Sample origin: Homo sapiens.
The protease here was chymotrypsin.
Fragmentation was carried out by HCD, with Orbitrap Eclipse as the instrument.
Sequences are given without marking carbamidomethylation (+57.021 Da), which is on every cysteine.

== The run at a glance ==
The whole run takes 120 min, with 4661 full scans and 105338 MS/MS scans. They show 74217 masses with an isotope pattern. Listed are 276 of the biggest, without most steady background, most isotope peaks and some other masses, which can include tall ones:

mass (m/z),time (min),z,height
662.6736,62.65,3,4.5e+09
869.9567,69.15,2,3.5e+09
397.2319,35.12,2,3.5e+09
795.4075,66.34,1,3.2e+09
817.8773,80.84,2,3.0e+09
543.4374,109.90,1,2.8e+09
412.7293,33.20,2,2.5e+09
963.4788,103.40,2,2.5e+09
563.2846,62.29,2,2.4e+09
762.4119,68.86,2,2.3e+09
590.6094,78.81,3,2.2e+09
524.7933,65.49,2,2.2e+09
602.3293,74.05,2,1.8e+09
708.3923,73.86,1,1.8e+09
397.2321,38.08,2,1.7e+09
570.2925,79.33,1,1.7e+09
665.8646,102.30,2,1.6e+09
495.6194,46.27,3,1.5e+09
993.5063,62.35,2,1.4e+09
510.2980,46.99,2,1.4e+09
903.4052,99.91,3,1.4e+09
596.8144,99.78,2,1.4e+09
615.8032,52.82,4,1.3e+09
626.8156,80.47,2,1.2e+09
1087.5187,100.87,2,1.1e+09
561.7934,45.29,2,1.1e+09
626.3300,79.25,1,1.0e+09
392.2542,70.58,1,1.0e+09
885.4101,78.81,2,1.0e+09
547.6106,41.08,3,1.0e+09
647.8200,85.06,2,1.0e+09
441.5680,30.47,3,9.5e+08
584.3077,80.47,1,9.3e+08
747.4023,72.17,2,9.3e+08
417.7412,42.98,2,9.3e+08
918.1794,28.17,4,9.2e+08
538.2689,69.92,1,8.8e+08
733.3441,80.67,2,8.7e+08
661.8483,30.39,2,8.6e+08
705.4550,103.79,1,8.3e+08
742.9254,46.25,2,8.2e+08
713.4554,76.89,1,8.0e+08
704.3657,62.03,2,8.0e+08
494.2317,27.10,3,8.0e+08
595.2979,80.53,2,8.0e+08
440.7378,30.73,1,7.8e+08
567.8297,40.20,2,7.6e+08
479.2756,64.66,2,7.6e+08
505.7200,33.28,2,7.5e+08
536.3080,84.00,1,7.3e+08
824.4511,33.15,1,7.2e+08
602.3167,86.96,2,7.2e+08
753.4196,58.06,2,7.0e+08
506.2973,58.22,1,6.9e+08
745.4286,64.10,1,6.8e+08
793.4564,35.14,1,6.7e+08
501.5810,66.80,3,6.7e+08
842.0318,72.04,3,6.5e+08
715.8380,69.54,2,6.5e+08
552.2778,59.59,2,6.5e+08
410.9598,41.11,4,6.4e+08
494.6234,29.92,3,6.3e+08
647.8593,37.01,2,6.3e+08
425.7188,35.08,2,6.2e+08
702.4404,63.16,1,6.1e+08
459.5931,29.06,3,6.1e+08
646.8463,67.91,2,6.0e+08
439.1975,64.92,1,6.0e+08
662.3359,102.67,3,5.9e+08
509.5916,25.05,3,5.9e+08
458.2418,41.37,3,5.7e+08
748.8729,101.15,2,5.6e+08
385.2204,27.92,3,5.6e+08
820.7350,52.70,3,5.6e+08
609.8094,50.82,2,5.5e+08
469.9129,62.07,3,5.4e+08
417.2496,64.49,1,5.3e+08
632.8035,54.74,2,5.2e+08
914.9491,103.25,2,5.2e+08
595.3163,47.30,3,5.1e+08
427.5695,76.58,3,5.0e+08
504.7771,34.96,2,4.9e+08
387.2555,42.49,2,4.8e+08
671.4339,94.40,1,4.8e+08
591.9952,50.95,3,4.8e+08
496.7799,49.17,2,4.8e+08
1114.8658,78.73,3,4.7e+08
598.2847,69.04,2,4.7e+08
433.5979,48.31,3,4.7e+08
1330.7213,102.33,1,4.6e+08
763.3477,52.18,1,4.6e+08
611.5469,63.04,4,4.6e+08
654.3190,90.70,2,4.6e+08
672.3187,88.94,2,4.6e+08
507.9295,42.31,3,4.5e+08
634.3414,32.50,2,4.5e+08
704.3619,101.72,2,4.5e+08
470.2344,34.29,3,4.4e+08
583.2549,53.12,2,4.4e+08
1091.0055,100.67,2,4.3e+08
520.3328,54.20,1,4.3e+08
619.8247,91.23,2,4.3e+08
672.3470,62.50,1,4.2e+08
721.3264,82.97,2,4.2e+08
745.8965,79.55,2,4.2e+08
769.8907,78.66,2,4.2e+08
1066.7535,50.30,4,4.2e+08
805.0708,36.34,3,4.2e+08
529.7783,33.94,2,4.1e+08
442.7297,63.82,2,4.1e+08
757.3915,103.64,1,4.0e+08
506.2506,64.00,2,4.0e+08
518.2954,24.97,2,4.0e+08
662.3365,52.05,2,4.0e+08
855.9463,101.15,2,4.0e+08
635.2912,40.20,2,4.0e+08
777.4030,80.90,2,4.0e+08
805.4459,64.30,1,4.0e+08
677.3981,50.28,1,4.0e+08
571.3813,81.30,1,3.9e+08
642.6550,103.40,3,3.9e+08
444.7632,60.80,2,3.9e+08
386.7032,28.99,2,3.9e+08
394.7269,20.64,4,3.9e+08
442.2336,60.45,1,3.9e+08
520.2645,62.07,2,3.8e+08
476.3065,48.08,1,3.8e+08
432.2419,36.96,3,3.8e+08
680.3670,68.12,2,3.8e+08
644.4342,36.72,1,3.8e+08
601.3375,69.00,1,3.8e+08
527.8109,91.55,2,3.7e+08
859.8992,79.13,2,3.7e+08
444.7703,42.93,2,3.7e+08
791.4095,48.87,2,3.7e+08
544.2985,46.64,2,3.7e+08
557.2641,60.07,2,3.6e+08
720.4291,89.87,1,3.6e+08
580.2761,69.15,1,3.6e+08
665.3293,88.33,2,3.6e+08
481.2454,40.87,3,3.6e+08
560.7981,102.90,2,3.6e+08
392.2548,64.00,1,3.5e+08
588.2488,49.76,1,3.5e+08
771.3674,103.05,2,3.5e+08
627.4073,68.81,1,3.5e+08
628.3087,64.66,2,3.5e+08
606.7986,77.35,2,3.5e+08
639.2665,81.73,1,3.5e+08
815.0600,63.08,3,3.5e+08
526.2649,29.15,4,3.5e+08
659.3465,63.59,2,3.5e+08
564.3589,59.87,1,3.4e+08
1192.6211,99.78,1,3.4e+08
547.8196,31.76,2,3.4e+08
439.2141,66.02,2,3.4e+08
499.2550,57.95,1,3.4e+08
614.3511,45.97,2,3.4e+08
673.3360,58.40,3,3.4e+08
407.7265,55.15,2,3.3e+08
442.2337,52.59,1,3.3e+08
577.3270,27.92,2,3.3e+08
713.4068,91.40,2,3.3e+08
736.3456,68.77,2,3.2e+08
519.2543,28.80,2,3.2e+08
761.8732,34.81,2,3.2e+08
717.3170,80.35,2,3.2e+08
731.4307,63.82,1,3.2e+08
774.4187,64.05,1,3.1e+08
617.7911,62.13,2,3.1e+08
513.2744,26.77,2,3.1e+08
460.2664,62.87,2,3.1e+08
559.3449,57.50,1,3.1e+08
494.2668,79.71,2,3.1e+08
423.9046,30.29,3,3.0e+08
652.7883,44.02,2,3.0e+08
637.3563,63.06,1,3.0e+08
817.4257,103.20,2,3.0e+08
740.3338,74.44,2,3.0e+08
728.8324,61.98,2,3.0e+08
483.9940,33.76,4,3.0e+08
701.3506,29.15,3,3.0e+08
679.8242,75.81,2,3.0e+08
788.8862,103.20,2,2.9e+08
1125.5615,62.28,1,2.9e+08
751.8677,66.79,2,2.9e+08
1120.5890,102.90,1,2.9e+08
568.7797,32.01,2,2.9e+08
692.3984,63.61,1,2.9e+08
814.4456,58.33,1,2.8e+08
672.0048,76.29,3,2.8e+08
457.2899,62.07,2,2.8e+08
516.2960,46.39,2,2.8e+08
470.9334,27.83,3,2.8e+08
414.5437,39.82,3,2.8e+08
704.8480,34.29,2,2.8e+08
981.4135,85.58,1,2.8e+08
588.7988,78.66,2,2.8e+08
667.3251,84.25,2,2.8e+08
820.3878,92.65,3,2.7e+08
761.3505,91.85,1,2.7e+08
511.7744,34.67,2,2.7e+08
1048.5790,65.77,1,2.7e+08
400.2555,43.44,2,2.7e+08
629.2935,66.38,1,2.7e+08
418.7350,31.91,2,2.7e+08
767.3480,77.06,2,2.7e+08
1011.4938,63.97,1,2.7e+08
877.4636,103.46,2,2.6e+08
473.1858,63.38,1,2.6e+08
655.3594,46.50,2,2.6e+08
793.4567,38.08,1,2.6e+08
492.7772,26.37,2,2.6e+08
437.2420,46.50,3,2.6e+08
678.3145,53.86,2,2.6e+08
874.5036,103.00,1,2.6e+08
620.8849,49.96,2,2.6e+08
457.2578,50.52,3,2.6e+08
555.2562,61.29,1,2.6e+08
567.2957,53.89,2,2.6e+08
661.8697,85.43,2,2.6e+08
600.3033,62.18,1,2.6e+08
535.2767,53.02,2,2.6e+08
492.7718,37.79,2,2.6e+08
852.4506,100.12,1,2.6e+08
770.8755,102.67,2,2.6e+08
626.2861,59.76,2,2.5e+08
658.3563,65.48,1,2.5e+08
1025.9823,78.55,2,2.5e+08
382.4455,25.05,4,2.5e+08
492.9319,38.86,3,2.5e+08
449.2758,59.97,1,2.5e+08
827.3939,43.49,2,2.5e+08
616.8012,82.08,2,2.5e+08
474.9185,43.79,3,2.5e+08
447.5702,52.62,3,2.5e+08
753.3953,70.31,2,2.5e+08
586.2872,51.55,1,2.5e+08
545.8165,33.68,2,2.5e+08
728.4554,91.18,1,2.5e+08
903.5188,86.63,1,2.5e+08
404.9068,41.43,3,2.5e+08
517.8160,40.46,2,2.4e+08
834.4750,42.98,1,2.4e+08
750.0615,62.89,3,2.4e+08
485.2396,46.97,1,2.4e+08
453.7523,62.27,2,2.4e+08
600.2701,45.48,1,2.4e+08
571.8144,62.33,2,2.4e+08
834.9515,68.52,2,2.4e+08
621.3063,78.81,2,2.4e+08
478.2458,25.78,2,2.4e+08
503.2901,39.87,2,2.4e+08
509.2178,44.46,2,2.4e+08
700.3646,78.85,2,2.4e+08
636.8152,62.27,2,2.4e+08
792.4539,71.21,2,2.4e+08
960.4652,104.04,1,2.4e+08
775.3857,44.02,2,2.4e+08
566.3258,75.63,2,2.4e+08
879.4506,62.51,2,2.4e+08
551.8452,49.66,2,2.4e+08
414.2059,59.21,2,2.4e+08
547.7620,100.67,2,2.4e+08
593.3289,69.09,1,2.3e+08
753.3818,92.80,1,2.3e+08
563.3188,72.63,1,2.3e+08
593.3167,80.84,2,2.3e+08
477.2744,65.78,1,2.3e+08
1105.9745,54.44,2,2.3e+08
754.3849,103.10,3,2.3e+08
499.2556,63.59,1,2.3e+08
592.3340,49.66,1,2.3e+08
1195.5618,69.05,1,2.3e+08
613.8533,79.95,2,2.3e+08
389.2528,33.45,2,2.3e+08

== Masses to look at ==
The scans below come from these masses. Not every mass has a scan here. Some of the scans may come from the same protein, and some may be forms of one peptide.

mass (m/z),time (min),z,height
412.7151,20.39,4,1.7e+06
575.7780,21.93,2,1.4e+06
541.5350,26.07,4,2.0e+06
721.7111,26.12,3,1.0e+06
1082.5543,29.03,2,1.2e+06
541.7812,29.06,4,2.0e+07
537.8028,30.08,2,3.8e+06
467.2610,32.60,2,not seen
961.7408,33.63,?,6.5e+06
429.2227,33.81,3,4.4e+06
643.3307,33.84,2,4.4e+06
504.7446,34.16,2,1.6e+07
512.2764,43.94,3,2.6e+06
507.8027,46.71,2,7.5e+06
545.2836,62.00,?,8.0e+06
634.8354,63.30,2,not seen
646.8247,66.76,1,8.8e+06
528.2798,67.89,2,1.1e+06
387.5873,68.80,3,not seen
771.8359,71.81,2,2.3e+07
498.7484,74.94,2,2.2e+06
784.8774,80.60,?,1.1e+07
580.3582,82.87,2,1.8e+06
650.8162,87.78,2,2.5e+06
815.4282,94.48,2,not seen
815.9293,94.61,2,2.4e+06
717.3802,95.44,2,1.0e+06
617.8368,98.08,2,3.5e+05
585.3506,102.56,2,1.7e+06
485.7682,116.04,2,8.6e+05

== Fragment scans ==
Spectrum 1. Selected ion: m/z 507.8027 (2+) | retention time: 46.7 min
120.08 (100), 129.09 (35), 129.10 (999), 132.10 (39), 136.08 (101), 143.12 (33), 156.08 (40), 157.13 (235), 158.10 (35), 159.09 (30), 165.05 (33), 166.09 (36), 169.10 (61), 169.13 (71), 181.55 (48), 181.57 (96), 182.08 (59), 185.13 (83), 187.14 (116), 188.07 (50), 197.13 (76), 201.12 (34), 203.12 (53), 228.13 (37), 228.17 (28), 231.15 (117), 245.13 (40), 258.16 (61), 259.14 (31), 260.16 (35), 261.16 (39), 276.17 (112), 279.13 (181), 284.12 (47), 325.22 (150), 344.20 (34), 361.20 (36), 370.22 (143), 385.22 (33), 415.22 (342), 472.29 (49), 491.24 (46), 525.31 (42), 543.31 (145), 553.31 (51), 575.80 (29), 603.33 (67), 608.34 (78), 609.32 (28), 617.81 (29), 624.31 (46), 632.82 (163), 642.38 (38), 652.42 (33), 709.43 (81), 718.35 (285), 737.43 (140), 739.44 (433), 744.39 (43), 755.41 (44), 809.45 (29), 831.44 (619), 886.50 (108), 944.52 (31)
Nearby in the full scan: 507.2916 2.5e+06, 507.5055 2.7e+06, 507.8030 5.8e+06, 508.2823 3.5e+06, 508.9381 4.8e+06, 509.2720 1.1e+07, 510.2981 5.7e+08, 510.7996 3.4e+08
Interpretation: KFPVKPADL (99%)
Assignments: 739.44: y_7 | 415.22: y_4 | 325.22: PVK internal | 543.31: y_5 | 370.22: y_7²⁺ | 276.17: b_2 | 886.50: y_8 | 120.08: immonium F | 608.34: PVKPAD internal | 258.16: b_2-H2O | 472.29: b_4 | 284.12: PAD internal | 525.31: y_5-H2O | 132.10: y_1 | 642.38: y_6 | 228.13: b_4-NH3²⁺ | 344.20: FPV internal | 259.14: b_2-NH3

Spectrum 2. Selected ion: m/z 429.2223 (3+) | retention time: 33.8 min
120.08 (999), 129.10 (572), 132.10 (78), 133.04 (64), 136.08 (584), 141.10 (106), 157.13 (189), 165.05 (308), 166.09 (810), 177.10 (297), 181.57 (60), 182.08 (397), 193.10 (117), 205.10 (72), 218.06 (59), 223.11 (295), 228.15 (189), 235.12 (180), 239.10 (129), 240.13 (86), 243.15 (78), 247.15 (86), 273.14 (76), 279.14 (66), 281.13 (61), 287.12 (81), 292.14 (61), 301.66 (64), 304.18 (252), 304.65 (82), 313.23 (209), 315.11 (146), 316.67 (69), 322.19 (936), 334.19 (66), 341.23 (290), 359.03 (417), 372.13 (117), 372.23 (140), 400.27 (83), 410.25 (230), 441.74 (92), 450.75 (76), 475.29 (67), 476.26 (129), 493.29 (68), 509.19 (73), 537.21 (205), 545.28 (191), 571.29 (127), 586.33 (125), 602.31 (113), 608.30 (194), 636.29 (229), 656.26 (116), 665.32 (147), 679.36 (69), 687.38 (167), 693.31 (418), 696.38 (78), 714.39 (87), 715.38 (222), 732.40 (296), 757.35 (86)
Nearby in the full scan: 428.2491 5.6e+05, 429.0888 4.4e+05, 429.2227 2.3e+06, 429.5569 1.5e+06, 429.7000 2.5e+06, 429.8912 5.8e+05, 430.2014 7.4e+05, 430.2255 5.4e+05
Interpretation: RALSTGEKGFGY (99%)
Assignments: 120.08: immonium F | 136.08: immonium Y | 182.08: y_1 | 341.23: b_3 | 410.25: b_4-H2O | 715.38: b_7 | 313.23: a_3 | 228.15: b_2 | 687.38: a_7 | 239.10: y_2 | 571.29: y_5 | 586.33: b_6 | 441.74: b_9-H2O²⁺ | 757.35: y_7 | 450.75: b_9²⁺

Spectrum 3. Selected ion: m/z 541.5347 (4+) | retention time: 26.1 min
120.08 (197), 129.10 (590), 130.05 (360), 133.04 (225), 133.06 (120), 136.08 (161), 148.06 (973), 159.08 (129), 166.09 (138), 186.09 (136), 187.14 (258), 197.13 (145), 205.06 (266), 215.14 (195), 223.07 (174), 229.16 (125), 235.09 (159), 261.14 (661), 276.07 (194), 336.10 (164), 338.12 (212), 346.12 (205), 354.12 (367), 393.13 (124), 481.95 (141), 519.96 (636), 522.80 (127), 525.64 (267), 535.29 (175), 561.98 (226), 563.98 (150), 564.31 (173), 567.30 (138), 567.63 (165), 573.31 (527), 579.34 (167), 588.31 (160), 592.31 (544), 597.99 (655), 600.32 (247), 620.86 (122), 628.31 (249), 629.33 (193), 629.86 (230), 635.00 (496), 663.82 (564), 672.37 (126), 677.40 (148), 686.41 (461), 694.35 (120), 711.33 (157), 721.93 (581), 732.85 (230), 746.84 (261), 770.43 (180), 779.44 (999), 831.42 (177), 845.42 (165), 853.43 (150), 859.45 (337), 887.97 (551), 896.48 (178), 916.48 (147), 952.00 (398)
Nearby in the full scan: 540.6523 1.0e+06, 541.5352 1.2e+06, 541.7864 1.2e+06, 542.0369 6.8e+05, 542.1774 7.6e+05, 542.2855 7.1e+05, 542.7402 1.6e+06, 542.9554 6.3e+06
Interpretation: GSRNGKTSKKITIADCGQLE (99%)
Assignments: 779.44: b_15²⁺ | 148.06: y_1 | 261.14: y_2 | 519.96: b_15³⁺ | 721.93: b_14²⁺ | 887.97: b_17²⁺ | 592.31: b_17³⁺ | 573.31: b_16³⁺ | 635.00: b_18³⁺ | 686.41: b_13²⁺ | 952.00: b_18²⁺ | 130.05: y_1-H2O | 859.45: b_16²⁺ | 187.14: IT-CO internal | 600.32: b_6 | 629.86: b_12²⁺ | 133.04: immonium C(cam) | 346.12: CGQ internal | 215.14: IT internal | 276.07: DC internal | 770.43: b_15-H2O²⁺ | 579.34: b_11²⁺ | 677.40: b_13-H2O²⁺ | 197.13: IT-H2O internal | 186.09: GQ internal | 522.80: b_10²⁺ | 620.86: b_12-H2O²⁺

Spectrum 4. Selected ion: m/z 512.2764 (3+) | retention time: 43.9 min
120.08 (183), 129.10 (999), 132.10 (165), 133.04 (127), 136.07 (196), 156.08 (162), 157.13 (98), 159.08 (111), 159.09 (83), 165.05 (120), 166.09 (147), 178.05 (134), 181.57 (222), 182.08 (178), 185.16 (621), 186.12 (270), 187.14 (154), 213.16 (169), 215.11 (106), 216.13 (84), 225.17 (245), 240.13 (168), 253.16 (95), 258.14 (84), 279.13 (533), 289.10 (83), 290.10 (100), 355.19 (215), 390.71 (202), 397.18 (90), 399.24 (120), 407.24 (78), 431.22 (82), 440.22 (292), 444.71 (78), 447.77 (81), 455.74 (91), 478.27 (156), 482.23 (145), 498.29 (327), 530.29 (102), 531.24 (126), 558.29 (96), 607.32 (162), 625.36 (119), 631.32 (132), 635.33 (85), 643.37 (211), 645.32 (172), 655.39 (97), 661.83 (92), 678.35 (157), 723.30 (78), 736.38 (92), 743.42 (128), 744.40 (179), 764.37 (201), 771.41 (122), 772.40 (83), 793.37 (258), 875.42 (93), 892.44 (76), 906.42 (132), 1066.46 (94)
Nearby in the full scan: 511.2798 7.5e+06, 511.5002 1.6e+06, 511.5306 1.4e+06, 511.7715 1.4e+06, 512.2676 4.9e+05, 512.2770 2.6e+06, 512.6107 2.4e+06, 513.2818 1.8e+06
Interpretation: LVGKSASVDAEKSML (99%)
Assignments: 185.16: a_2 | 793.37: y_7 | 643.37: b_7 | 213.16: b_2 | 240.13: ASV-H2O internal | 132.10: y_1 | 607.32: y_5 | 678.35: y_6 | 478.27: y_4 | 625.36: b_7-H2O | 875.42: y_8-NH3 | 661.83: y_13²⁺ | 258.14: ASV internal | 892.44: y_8

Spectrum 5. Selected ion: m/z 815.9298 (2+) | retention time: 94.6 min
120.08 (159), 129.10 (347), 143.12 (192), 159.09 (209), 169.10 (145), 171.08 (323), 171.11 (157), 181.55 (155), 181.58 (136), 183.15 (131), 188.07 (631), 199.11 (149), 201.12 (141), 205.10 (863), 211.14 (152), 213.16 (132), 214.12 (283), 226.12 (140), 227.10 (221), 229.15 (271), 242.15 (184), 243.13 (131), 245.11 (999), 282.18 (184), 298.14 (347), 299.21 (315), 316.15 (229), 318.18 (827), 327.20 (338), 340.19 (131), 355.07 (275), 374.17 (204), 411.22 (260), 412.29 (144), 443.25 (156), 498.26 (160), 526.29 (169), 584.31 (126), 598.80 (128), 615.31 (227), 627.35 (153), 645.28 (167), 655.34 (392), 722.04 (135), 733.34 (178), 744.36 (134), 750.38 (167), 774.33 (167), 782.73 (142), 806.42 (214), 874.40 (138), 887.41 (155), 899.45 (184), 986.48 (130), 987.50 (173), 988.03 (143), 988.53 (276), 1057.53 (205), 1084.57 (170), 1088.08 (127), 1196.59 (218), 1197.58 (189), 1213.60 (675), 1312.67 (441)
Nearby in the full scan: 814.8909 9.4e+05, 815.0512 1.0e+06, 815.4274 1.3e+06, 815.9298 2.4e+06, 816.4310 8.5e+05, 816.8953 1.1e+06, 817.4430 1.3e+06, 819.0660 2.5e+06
Interpretation: GVGLIEKDTNGEVLW as its M+1 isotope (90%)
Assignments: 205.10: y_1 | 318.18: y_2 | 1213.60: b_12 | 1312.67: b_13 | 129.10: a_2 | 327.20: b_4 | 299.21: a_4 | 214.12: b_3 | 806.42: parent-H2O²⁺ | 159.09: immonium W | 1084.57: b_11 | 598.80: b_12-NH3²⁺

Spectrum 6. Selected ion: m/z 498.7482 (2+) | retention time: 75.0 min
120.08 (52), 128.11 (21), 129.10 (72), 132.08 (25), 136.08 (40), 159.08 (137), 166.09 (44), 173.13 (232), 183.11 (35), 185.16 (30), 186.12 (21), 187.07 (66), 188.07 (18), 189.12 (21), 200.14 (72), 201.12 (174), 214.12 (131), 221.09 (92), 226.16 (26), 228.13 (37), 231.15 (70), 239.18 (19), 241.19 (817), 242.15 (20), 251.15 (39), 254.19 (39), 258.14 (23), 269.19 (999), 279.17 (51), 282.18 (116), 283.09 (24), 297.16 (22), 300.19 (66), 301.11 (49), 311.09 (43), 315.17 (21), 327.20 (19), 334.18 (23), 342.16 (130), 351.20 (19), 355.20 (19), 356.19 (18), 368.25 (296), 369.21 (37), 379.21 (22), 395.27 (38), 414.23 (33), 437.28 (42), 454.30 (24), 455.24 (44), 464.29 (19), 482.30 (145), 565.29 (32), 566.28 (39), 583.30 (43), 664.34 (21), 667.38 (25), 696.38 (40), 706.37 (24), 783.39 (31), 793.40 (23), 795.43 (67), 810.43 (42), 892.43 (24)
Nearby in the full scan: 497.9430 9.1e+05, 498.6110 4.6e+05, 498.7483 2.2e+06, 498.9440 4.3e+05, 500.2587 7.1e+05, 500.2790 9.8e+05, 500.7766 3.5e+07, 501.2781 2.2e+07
Interpretation: DANIQIHW (90%)
Assignments: 159.08: a_2 | 342.16: y_2 | 187.07: b_2 | 301.11: b_3 | 455.24: y_3 | 583.30: y_4 | 810.43: y_6 | 696.38: y_5 | 565.29: y_4-H2O | 793.40: y_6-NH3

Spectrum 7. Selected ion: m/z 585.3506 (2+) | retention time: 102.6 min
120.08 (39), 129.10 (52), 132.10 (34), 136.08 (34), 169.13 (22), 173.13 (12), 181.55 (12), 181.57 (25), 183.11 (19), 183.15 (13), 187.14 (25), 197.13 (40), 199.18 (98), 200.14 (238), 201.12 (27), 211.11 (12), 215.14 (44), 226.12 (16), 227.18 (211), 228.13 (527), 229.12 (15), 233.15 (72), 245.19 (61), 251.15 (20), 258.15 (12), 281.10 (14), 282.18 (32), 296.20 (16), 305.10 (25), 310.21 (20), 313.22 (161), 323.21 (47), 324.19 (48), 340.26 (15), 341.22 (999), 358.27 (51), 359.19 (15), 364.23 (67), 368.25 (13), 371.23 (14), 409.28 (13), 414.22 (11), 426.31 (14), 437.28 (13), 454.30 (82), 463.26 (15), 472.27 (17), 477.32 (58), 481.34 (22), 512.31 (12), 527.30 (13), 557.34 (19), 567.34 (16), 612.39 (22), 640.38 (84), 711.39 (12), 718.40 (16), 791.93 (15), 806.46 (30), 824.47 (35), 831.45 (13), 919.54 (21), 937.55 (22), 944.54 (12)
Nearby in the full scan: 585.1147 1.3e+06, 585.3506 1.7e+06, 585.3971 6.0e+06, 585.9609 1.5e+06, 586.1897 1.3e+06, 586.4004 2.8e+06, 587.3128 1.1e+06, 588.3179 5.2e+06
Interpretation: IIHLYPSLTL (99%)
Assignments: 227.18: b_2 | 199.18: a_2 | 640.38: b_5 | 233.15: y_2 | 364.23: b_3 | 477.32: b_4 | 215.14: y_2-H2O | 824.47: b_7 | 136.08: immonium Y | 132.10: y_1 | 937.55: b_8 | 612.39: a_5 | 919.54: b_8-H2O | 472.27: y_8²⁺ | 463.26: y_8-H2O²⁺ | 527.30: IHLY internal | 512.31: y_5-H2O | 414.22: HLY internal

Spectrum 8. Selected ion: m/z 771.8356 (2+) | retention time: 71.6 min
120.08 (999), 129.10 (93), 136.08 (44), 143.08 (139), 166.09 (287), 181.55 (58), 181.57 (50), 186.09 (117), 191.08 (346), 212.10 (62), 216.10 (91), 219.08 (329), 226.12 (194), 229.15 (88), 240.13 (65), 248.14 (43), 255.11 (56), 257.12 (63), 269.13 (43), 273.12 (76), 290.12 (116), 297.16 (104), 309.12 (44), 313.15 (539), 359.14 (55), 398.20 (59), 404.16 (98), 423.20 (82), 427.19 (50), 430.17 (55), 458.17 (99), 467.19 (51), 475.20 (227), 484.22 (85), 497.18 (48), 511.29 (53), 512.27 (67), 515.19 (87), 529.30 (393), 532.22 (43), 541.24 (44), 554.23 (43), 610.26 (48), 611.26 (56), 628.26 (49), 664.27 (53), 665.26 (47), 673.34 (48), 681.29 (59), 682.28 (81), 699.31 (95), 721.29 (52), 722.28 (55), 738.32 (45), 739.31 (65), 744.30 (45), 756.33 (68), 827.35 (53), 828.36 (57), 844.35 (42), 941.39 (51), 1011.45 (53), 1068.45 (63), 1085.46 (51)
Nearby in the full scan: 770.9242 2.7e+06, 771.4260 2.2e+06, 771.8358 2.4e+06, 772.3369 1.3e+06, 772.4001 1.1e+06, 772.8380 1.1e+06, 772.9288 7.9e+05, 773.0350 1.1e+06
Interpretation: SMANAGPNTNGSQFF (99%)
Assignments: 120.08: immonium F | 313.15: y_2 | 191.08: a_2 | 219.08: b_2 | 166.09: y_1 | 475.20: b_5 | 226.12: AGP internal | 186.09: AN internal | 290.12: b_3 | 458.17: b_5-NH3 | 404.16: b_4 | 699.31: y_6 | 216.10: NT internal | 515.19: b_6-NH3 | 484.22: PNTNG internal | 423.20: y_3-H2O | 682.28: y_6-NH3 | 273.12: TNG internal | 257.12: ANA internal | 212.10: PN internal | 681.29: y_6-H2O | 611.26: b_7-H2O | 255.11: TNG-H2O internal | 1011.45: y_9 | 427.19: PNTN internal | 269.13: GPN internal | 532.22: b_6 | 844.35: b_9

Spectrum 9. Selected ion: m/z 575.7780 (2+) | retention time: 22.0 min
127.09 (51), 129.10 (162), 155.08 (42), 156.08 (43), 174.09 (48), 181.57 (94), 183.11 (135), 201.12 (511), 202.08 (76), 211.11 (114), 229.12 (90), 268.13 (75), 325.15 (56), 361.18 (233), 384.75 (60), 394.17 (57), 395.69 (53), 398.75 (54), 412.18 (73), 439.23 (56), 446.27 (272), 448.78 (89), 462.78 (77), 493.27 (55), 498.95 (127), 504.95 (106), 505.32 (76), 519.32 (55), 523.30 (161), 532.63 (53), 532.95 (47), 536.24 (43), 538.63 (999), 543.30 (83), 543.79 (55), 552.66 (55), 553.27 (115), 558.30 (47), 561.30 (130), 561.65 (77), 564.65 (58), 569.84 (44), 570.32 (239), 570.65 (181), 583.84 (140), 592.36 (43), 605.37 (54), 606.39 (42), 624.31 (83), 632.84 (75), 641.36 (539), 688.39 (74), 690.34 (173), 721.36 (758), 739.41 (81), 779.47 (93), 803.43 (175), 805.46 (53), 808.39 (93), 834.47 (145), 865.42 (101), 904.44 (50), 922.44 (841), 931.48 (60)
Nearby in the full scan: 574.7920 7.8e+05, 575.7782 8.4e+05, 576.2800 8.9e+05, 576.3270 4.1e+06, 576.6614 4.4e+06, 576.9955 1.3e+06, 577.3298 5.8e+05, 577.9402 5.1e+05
Interpretation: EVGGSPANTRY (99%)
Assignments: 922.44: y_9 | 721.36: y_6 | 201.12: a_2 | 361.18: y_6²⁺ | 553.27: y_4 | 211.11: b_2-H2O | 865.42: y_8 | 808.39: y_7 | 229.12: b_2 | 624.31: y_5 | 202.08: GGS internal | 268.13: b_3-H2O | 412.18: b_5-H2O | 439.23: y_3 | 325.15: b_4-H2O | 395.69: y_7-H2O²⁺ | 904.44: y_9-H2O | 536.24: y_4-NH3

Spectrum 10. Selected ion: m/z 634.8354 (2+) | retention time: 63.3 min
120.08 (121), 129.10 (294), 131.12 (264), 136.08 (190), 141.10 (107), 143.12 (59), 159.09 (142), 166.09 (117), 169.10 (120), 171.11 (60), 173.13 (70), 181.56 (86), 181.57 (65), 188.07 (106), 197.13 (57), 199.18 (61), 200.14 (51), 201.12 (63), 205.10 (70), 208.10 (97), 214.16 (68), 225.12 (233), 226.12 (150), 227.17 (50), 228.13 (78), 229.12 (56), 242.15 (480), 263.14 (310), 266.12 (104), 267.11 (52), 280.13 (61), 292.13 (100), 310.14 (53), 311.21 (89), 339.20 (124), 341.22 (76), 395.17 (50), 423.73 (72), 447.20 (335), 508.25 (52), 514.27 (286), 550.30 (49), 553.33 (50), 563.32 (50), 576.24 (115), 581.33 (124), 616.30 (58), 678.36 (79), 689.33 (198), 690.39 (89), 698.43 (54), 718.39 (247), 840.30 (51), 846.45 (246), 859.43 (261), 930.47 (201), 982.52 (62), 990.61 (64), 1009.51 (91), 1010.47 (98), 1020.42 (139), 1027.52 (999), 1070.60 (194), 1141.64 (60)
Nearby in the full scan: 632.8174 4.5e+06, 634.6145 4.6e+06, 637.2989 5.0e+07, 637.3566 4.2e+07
Interpretation: IQPAGILEHQY (99%)
Assignments: 1027.52: y_9 | 242.15: b_2 | 447.20: y_3 | 514.27: y_9²⁺ | 859.43: y_7 | 225.12: b_2-NH3 | 930.47: y_8 | 689.33: y_5 | 136.08: immonium Y | 226.12: QP internal | 581.33: PAGILE internal | 339.20: b_3 | 169.10: PA internal | 576.24: y_4 | 141.10: PA-CO internal | 266.12: HQ internal | 292.13: y_2-H2O | 1009.51: y_9-H2O | 311.21: a_3 | 214.16: a_2 | 199.18: IL-CO internal | 171.11: GI internal | 143.12: GI-CO internal | 310.14: y_2 | 508.25: LEHQ internal | 267.11: EH internal | 395.17: EHQ internal | 563.32: b_6-NH3 | 227.17: IL internal

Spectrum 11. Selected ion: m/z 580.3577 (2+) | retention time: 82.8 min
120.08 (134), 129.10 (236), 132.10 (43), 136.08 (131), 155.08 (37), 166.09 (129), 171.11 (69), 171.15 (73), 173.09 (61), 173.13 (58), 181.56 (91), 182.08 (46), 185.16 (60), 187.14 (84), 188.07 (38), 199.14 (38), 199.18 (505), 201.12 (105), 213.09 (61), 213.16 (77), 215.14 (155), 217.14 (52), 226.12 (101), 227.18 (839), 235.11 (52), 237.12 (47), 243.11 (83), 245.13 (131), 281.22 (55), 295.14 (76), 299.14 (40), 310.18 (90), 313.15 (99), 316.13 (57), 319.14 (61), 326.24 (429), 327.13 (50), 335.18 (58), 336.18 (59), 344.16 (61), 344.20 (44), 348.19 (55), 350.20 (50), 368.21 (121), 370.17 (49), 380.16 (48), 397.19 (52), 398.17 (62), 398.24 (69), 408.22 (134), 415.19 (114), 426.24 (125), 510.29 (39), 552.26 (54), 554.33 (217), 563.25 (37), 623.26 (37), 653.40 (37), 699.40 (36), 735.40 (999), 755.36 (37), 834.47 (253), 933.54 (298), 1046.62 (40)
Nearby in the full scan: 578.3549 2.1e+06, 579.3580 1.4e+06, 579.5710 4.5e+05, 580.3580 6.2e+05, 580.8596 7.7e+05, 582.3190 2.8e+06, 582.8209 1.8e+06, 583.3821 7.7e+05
Interpretation: LLVVPGASIKY (99%)
Assignments: 735.40: y_7 | 227.18: b_2 | 199.18: a_2 | 326.24: b_3 | 933.54: y_9 | 834.47: y_8 | 554.33: PGASIK internal | 136.08: immonium Y | 426.24: PGASI internal | 368.21: y_7²⁺ | 201.12: SI internal | 226.12: PGA internal | 313.15: PGAS internal | 310.18: y_2 | 213.16: LV internal | 171.15: VV-CO internal | 185.16: LV-CO internal | 173.13: SI-CO internal | 182.08: y_1 | 1046.62: y_10 | 510.29: y_4 | 199.14: VV internal | 155.08: PG internal

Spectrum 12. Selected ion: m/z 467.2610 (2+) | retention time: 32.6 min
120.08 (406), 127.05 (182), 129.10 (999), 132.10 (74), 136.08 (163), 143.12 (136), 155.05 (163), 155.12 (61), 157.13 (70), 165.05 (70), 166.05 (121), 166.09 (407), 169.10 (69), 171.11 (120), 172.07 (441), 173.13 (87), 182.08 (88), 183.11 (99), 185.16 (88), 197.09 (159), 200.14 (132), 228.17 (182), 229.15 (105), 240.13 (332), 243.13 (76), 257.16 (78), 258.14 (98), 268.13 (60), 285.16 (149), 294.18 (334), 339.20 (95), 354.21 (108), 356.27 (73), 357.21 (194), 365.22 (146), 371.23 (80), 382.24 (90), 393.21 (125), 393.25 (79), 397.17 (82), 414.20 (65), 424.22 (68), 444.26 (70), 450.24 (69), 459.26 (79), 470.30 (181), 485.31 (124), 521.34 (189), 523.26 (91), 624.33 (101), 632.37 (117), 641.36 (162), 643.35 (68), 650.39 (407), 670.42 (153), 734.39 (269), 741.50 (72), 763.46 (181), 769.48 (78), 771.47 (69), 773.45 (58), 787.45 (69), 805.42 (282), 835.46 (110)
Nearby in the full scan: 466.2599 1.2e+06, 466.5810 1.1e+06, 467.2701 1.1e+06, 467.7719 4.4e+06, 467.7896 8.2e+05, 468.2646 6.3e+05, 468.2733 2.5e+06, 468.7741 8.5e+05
Interpretation: KASLDRPF (90%)
Assignments: 166.09: y_1 | 120.08: immonium F | 805.42: y_7 | 734.39: y_6 | 200.14: b_2 | 183.11: b_2-NH3 | 258.14: b_5²⁺
Further peaks fit a co-eluting peptide: GNIEKVKF [z=2] - 172.07: b_2 | 285.16: b_3 | 294.18: y_2 | 414.20: b_4 | 521.34: y_4 | 641.36: b_6 | 650.39: y_5

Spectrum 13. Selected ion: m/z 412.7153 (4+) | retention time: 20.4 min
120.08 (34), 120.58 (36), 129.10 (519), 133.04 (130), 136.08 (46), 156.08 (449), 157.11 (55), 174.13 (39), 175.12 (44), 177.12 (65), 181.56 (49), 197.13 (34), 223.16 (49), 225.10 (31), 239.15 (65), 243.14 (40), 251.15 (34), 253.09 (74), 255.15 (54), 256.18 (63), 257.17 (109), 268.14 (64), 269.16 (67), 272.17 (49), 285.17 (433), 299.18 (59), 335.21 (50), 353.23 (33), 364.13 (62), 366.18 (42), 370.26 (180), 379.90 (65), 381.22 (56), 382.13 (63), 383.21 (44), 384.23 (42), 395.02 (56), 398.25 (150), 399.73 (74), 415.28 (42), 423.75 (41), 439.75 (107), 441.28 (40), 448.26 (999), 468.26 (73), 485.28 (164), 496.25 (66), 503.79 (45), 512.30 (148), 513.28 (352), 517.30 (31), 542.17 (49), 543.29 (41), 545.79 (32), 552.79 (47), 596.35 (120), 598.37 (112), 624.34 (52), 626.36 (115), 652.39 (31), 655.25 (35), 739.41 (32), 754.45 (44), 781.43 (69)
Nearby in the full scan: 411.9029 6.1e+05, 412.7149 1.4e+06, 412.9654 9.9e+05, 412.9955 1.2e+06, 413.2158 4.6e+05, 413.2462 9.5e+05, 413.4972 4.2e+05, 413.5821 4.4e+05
Interpretation: RQICEDHIKAQIH (99%)
Assignments: 156.08: y_1 | 285.17: b_2 | 370.26: a_3 | 398.25: b_3 | 133.04: immonium C(cam) | 596.35: y_5 | 257.17: a_2 | 468.26: y_4 | 269.16: y_2 | 268.14: b_2-NH3 | 382.13: EDH internal | 364.13: EDH-H2O internal | 381.22: b_3-NH3 | 542.17: CEDH internal | 366.18: DHI internal | 423.75: y_7²⁺ | 441.28: IKAQ internal | 251.15: y_2-H2O | 545.79: y_9²⁺

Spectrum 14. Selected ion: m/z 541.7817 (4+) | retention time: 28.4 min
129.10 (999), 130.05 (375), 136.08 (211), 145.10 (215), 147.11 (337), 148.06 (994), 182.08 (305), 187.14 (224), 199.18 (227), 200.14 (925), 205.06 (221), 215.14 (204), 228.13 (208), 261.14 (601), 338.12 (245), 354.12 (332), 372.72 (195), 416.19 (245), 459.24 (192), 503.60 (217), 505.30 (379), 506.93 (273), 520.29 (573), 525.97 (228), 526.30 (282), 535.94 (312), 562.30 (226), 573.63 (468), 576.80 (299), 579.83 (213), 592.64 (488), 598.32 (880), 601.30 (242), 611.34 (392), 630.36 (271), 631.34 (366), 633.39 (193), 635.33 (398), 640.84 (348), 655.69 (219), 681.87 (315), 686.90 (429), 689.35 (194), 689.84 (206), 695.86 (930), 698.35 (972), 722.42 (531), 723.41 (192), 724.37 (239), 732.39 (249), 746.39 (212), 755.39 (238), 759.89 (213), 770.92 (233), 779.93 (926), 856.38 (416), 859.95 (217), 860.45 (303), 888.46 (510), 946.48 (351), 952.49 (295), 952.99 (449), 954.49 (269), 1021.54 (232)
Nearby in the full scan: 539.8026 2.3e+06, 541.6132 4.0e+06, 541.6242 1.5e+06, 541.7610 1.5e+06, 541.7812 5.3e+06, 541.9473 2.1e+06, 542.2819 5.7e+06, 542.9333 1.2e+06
Relative to scan 3, this peptide measures about 0.99 Da heavier. The peaks in common include scan 3's y_1 and y_2. Moved by the same mass, divided by the ion's charge: that scan's b_6 to 601.30, b_11²⁺ to 579.83, b_12²⁺ to 630.36, b_13²⁺ to 686.90, b_14²⁺ to 722.42.
Interpretation: GSRN[+0.9840]GKTSKKITIADCGQLE (95%)
Assignments: 148.06: y_1 | 779.93: b_15²⁺ | 261.14: y_2 | 520.29: b_15³⁺ | 722.42: b_14²⁺ | 888.46: b_17²⁺ | 592.64: b_17³⁺ | 573.63: b_16³⁺ | 952.99: b_18²⁺ iso1 | 686.90: b_13²⁺ | 635.33: b_18³⁺ | 130.05: y_1-H2O | 860.45: b_16²⁺ iso1 | 952.49: b_18²⁺ | 630.36: b_12²⁺ | 416.19: b_4 | 601.30: b_6 | 770.92: b_15-H2O²⁺ | 859.95: b_16²⁺ | 579.83: b_11²⁺ | 459.24: b_9²⁺

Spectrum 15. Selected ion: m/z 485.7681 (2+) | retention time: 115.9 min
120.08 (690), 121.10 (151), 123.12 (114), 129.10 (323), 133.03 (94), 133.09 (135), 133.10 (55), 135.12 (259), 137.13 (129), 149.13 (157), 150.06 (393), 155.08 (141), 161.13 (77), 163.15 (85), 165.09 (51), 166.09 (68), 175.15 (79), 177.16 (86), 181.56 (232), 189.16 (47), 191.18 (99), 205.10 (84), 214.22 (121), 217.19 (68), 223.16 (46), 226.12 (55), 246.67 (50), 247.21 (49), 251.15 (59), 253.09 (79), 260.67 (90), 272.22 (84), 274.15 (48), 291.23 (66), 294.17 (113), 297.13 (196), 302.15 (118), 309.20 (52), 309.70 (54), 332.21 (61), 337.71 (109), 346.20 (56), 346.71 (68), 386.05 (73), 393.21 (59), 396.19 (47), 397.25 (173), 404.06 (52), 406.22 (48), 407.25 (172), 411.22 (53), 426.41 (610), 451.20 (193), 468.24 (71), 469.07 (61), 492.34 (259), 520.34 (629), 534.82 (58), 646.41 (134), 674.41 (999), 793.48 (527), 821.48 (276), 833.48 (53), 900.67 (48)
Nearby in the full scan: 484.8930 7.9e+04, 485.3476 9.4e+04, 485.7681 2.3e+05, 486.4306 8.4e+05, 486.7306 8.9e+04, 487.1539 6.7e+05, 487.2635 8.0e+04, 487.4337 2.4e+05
Interpretation: HRIIPGFM (99%)
Assignments: 674.41: b_6 | 120.08: immonium F | 520.34: b_4 | 793.48: a_7 | 150.06: y_1 | 821.48: b_7 | 492.34: a_4 | 297.13: y_2 | 451.20: y_4 | 407.25: b_3 | 155.08: PG internal | 646.41: a_6 | 302.15: PGF internal | 294.17: b_2 | 337.71: b_6²⁺ | 260.67: b_4²⁺ | 205.10: GF internal | 833.48: y_7 | 309.20: b_5²⁺

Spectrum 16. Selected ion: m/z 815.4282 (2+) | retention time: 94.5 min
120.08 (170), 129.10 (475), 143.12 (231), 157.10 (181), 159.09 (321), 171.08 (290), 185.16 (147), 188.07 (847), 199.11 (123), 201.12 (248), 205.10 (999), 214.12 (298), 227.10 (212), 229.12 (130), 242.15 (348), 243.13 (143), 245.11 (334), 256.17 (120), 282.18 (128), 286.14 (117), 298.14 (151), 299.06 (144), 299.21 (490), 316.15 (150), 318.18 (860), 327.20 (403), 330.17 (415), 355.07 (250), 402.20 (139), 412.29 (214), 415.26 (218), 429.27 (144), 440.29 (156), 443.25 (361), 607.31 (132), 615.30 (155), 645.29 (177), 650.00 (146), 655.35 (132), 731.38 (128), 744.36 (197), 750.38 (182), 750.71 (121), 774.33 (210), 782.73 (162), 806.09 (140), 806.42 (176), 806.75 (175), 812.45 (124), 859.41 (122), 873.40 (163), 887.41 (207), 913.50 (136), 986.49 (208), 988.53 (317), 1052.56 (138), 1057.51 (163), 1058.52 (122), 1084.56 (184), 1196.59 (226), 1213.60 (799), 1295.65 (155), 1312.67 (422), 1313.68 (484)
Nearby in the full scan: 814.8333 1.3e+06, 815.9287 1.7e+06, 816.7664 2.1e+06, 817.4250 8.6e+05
Interpretation: GVGLIEKDTNGEVLW (99%)
Assignments: 205.10: y_1 | 318.18: y_2 | 1213.60: b_12 | 299.21: a_4 | 1313.68: b_13 iso1 | 129.10: a_2 | 1312.67: b_13 | 327.20: b_4 | 159.09: immonium W | 214.12: b_3 | 1196.59: b_12-NH3 | 412.29: a_5 | 1084.56: b_11 | 157.10: b_2 | 806.42: parent-H2O²⁺ | 440.29: b_5 | 1295.65: b_13-NH3 | 913.50: b_9 | 607.31: b_12²⁺ | 812.45: b_8 | 286.14: GEV internal

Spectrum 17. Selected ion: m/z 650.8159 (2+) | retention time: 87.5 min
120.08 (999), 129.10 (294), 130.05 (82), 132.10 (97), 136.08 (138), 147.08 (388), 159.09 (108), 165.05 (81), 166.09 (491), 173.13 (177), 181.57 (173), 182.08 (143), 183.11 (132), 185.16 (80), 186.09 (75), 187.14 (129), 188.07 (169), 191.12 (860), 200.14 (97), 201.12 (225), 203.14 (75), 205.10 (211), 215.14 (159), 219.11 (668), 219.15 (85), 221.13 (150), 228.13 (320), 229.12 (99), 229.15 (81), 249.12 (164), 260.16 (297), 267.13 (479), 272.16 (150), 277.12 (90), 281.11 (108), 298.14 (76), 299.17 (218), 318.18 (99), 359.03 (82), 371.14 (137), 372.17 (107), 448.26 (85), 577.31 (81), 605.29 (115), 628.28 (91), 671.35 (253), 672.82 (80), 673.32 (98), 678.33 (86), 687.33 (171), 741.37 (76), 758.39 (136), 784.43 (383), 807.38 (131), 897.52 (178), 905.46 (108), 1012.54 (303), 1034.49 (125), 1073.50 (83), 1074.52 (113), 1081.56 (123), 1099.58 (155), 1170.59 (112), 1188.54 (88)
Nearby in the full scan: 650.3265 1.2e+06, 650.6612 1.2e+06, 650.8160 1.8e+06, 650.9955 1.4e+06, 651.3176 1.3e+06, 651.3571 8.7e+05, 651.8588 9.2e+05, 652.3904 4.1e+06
Interpretation: INAMKEAFETF (99%)
Assignments: 120.08: immonium F | 166.09: y_1 | 267.13: y_2 | 228.13: b_2 | 299.17: b_3 | 249.12: y_2-H2O | 758.39: b_7 | 1034.49: b_9 | 905.46: b_8 | 200.14: a_2 | 1073.50: y_9 | 741.37: b_7-NH3

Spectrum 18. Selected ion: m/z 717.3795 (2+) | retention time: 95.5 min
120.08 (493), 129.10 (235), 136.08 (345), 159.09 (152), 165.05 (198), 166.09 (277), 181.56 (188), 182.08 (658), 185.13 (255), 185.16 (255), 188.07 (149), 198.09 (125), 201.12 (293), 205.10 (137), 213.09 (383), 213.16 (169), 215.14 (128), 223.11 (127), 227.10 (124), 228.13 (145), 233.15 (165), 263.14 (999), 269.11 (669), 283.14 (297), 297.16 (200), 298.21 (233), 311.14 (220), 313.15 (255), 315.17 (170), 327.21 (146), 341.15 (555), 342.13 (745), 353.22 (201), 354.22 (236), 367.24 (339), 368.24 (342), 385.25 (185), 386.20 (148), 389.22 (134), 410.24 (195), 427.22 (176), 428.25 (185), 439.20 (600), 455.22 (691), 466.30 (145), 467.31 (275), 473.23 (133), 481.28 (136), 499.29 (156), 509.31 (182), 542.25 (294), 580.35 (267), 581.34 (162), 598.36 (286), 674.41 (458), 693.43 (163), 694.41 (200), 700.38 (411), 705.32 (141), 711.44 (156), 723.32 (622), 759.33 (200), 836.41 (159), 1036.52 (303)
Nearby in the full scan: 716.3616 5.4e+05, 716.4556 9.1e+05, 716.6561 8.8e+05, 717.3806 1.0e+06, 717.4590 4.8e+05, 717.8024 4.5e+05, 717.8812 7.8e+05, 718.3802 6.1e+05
Interpretation: IVNTVALPDELSY (99%)
Assignments: 455.22: LPDE internal | 269.11: y_2 | 182.08: y_1 | 723.32: y_6 | 136.08: immonium Y | 598.36: b_6 | 580.35: b_6-H2O | 185.16: a_2 | 694.41: b_7-NH3 | 297.16: VNT-H2O internal | 410.24: b_4-H2O | 428.25: b_4 | 385.25: TVAL internal | 509.31: b_5-H2O | 315.17: VNT internal | 213.16: b_2 | 693.43: b_7-H2O | 581.34: b_6-NH3 | 836.41: y_7 | 711.44: b_7 | 386.20: NTVA internal | 327.21: b_3 | 705.32: y_6-H2O

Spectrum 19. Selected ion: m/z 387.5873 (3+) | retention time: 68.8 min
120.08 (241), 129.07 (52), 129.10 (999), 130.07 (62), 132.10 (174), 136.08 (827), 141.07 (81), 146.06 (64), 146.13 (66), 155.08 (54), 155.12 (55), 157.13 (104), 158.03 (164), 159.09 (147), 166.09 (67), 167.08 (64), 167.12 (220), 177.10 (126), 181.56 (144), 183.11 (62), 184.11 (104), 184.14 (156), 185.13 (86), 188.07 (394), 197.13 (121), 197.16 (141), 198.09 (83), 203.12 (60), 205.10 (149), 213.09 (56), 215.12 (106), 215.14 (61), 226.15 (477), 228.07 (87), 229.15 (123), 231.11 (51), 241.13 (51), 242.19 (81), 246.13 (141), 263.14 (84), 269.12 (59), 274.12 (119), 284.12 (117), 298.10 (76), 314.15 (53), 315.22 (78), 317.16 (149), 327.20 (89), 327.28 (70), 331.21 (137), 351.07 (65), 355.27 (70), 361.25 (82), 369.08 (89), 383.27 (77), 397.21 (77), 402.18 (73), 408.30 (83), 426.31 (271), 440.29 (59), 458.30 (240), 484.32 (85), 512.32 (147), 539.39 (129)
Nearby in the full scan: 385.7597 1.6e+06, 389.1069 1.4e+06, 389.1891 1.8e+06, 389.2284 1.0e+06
Interpretation: ALKILYPKTL as its M+1 isotope (99%)
Assignments: 136.08: immonium Y | 426.31: b_4 | 458.30: y_4 | 167.12: b_2-H2O | 132.10: y_1 | 539.39: b_5 | 157.13: a_2 | 327.20: PKT internal | 185.13: b_2 | 408.30: b_4-H2O | 361.25: y_3 | 355.27: LKI internal | 215.14: y_2-H2O | 440.29: y_4-H2O

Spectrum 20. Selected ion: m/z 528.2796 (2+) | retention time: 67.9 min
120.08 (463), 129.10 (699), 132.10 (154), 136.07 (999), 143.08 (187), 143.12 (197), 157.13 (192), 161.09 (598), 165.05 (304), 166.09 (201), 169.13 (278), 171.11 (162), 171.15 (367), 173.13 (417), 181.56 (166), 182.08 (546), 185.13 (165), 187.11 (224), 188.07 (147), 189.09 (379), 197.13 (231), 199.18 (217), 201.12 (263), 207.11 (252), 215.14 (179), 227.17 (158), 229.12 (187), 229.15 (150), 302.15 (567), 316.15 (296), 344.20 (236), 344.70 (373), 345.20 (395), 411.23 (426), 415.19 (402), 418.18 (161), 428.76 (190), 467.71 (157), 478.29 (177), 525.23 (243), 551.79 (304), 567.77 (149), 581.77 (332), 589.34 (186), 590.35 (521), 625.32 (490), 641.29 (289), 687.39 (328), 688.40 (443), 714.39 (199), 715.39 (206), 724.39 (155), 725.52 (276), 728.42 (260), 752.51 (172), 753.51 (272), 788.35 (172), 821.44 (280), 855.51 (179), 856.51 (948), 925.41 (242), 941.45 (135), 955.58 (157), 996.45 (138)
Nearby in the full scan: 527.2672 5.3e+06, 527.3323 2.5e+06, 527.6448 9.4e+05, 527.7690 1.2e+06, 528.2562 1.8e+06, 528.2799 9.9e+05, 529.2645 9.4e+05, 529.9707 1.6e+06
Interpretation: FSPVIQDHL (90%)
Assignments: 625.32: y_5 | 120.08: immonium F | 411.23: y_7²⁺ | 821.44: y_7 | 207.11: a_2 | 724.39: y_6 | 132.10: y_1

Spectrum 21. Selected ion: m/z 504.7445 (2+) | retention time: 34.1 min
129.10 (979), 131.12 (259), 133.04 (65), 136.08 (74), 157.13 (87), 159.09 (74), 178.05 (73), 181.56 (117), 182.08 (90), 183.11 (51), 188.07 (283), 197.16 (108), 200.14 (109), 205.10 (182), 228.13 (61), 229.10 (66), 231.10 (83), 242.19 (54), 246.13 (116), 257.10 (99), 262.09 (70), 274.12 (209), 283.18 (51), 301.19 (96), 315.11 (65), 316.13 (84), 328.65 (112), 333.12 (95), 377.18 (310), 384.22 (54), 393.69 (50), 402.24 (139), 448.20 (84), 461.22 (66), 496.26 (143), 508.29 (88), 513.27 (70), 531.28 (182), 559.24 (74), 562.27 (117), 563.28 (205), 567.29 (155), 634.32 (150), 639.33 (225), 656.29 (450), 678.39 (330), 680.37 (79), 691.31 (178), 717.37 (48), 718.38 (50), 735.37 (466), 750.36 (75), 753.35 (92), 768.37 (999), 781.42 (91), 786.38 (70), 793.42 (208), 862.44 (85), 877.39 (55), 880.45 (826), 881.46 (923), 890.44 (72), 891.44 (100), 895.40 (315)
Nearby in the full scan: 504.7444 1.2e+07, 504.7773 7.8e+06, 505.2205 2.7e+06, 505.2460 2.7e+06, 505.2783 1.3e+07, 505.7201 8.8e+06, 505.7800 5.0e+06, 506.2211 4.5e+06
Interpretation: ICTAKTEW (99%)
Assignments: 735.37: y_6 | 895.40: y_7 | 274.12: b_2 | 563.28: y_4 | 205.10: y_1 | 634.32: y_5 | 246.13: a_2 | 316.13: y_2-H2O | 448.20: y_7²⁺ | 159.09: immonium W | 786.38: b_7-H2O | 133.04: immonium C(cam) | 877.39: y_7-H2O | 393.69: b_7-H2O²⁺

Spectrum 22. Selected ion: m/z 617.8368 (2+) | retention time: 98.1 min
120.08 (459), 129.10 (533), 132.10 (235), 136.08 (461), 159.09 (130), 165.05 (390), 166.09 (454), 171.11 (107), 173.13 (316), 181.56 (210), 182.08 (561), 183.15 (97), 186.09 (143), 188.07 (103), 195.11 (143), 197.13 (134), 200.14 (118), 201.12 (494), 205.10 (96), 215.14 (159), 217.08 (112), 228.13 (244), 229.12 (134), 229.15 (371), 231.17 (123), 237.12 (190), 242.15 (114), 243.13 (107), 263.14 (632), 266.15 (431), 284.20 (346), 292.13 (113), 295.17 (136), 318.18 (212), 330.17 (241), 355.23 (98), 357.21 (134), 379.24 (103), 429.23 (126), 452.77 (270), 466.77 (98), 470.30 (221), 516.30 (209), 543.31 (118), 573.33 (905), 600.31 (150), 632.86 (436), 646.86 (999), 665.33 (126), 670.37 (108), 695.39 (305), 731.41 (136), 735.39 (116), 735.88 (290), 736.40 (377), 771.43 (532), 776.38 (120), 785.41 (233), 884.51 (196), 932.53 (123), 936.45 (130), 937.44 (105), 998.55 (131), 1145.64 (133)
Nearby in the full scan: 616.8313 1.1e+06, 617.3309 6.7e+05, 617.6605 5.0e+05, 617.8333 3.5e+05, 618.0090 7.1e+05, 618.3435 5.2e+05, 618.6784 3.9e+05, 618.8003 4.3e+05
Interpretation: DLKITAELNAF (99%)
Assignments: 771.43: b_7 | 201.12: a_2 | 120.08: immonium F | 166.09: y_1 | 470.30: b_4 | 884.51: b_8 | 237.12: y_2 | 357.21: b_3 | 229.12: b_2 | 998.55: b_9

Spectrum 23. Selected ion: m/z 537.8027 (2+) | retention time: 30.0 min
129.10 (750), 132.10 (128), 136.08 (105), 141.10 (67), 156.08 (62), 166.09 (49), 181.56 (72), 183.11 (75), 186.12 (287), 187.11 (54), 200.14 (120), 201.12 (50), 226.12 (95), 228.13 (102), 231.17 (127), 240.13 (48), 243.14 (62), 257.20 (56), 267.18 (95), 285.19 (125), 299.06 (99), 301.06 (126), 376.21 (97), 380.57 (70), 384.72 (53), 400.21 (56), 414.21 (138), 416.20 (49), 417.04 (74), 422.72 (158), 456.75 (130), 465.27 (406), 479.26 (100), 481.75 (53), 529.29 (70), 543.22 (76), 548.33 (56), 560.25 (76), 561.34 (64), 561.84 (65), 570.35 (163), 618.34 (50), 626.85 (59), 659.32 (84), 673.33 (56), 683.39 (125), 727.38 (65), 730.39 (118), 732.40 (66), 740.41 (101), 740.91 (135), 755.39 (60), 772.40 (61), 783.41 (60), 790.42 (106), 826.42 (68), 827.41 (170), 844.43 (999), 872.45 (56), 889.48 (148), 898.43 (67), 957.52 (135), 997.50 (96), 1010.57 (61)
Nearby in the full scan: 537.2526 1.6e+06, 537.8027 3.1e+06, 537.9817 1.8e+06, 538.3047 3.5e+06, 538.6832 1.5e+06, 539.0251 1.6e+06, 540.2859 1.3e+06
Interpretation: GKVKEGMNIV (99%)
Assignments: 844.43: b_8 | 186.12: b_2 | 827.41: b_8-NH3 | 422.72: b_8²⁺ | 889.48: y_8 | 414.21: b_8-NH3²⁺ | 957.52: b_9 | 231.17: y_2 | 285.19: b_3 | 730.39: b_7 | 790.42: y_7 | 479.26: b_9²⁺ | 267.18: b_3-H2O | 529.29: parent-NH3²⁺ | 826.42: b_8-H2O | 772.40: y_7-H2O | 257.20: a_3 | 872.45: y_8-NH3 | 416.20: GMNI internal

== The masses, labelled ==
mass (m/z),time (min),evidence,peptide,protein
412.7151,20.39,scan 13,RQICEDHIKAQIH,CUL4B
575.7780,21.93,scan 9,EVGGSPANTRY,PPP3CA (or a close relative)
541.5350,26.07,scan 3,GSRNGKTSKKITIADCGQLE,PPIA
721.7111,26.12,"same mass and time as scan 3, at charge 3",GSRNGKTSKKITIADCGQLE,PPIA
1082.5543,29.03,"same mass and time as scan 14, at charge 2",GSRN[+0.9840]GKTSKKITIADCGQLE,PPIA
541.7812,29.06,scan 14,GSRN[+0.9840]GKTSKKITIADCGQLE,PPIA
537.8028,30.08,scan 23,GKVKEGMNIV,PPIA
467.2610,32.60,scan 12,KASLDRPF,RPN2
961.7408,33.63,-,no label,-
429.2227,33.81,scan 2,RALSTGEKGFGY,PPIA
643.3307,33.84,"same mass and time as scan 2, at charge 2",RALSTGEKGFGY,PPIA
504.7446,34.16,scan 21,ICTAKTEW,PPIA (or a close relative)
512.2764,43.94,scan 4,LVGKSASVDAEKSML,CUL4B (or a close relative)
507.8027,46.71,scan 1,KFPVKPADL,CUL4B
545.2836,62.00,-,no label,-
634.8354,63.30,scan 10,IQPAGILEHQY,VPS13C
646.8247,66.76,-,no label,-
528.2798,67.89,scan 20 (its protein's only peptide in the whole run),FSPVIQDHL,SPG11 (rests on one peptide)
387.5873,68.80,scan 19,ALKILYPKTL as its M+1 isotope,PPP3CA
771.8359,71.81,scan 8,SMANAGPNTNGSQFF,PPIA (or a close relative)
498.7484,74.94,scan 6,DANIQIHW,VPS13C
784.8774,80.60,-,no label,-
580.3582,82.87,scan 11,LLVVPGASIKY,VPS13C
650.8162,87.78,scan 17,INAMKEAFETF,CUL4B
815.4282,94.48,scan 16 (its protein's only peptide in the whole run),GVGLIEKDTNGEVLW,DENND10 (or a close relative) (rests on one peptide)
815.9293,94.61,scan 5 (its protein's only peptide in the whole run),GVGLIEKDTNGEVLW as its M+1 isotope,DENND10 (or a close relative) (rests on one peptide)
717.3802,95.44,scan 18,IVNTVALPDELSY,VPS13C
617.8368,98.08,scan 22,DLKITAELNAF,VPS13C
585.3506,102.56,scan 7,IIHLYPSLTL,VPS13C
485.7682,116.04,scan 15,HRIIPGFM,PPIA (or a close relative)

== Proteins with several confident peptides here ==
- Scans 1, 4, 13 and 17: 4 peptides of Cullin-4B (CUL4B, Q13620). These scans cover residues 261-273, 541-551, 616-630 and 878-886 of its 913 residues. 1 of the peptides could also come from a close relative.
- Scans 2, 3, 8, 14, 15, 21 and 23: 6 peptides of Peptidyl-prolyl cis-trans isomerase A (PPIA, P62937). These scans cover residues 37-48, 54-61, 99-121, 130-139 and 146-165 of its 165 residues. 3 of the peptides could also come from a close relative.
- Scans 6, 7, 10, 11, 18 and 22: 6 peptides of Intermembrane lipid transfer protein VPS13C (VPS13C, Q709C8). These scans cover residues 88-98, 1598-1608, 2592-2602, 2638-2650, 2663-2672 and 3044-3051 of its 3753 residues.
- Scans 9 and 19: 2 peptides of Protein phosphatase 3 catalytic subunit alpha (PPP3CA, Q08209). These scans cover residues 103-113 and 135-144 of its 521 residues. 1 of the peptides could also come from a close relative.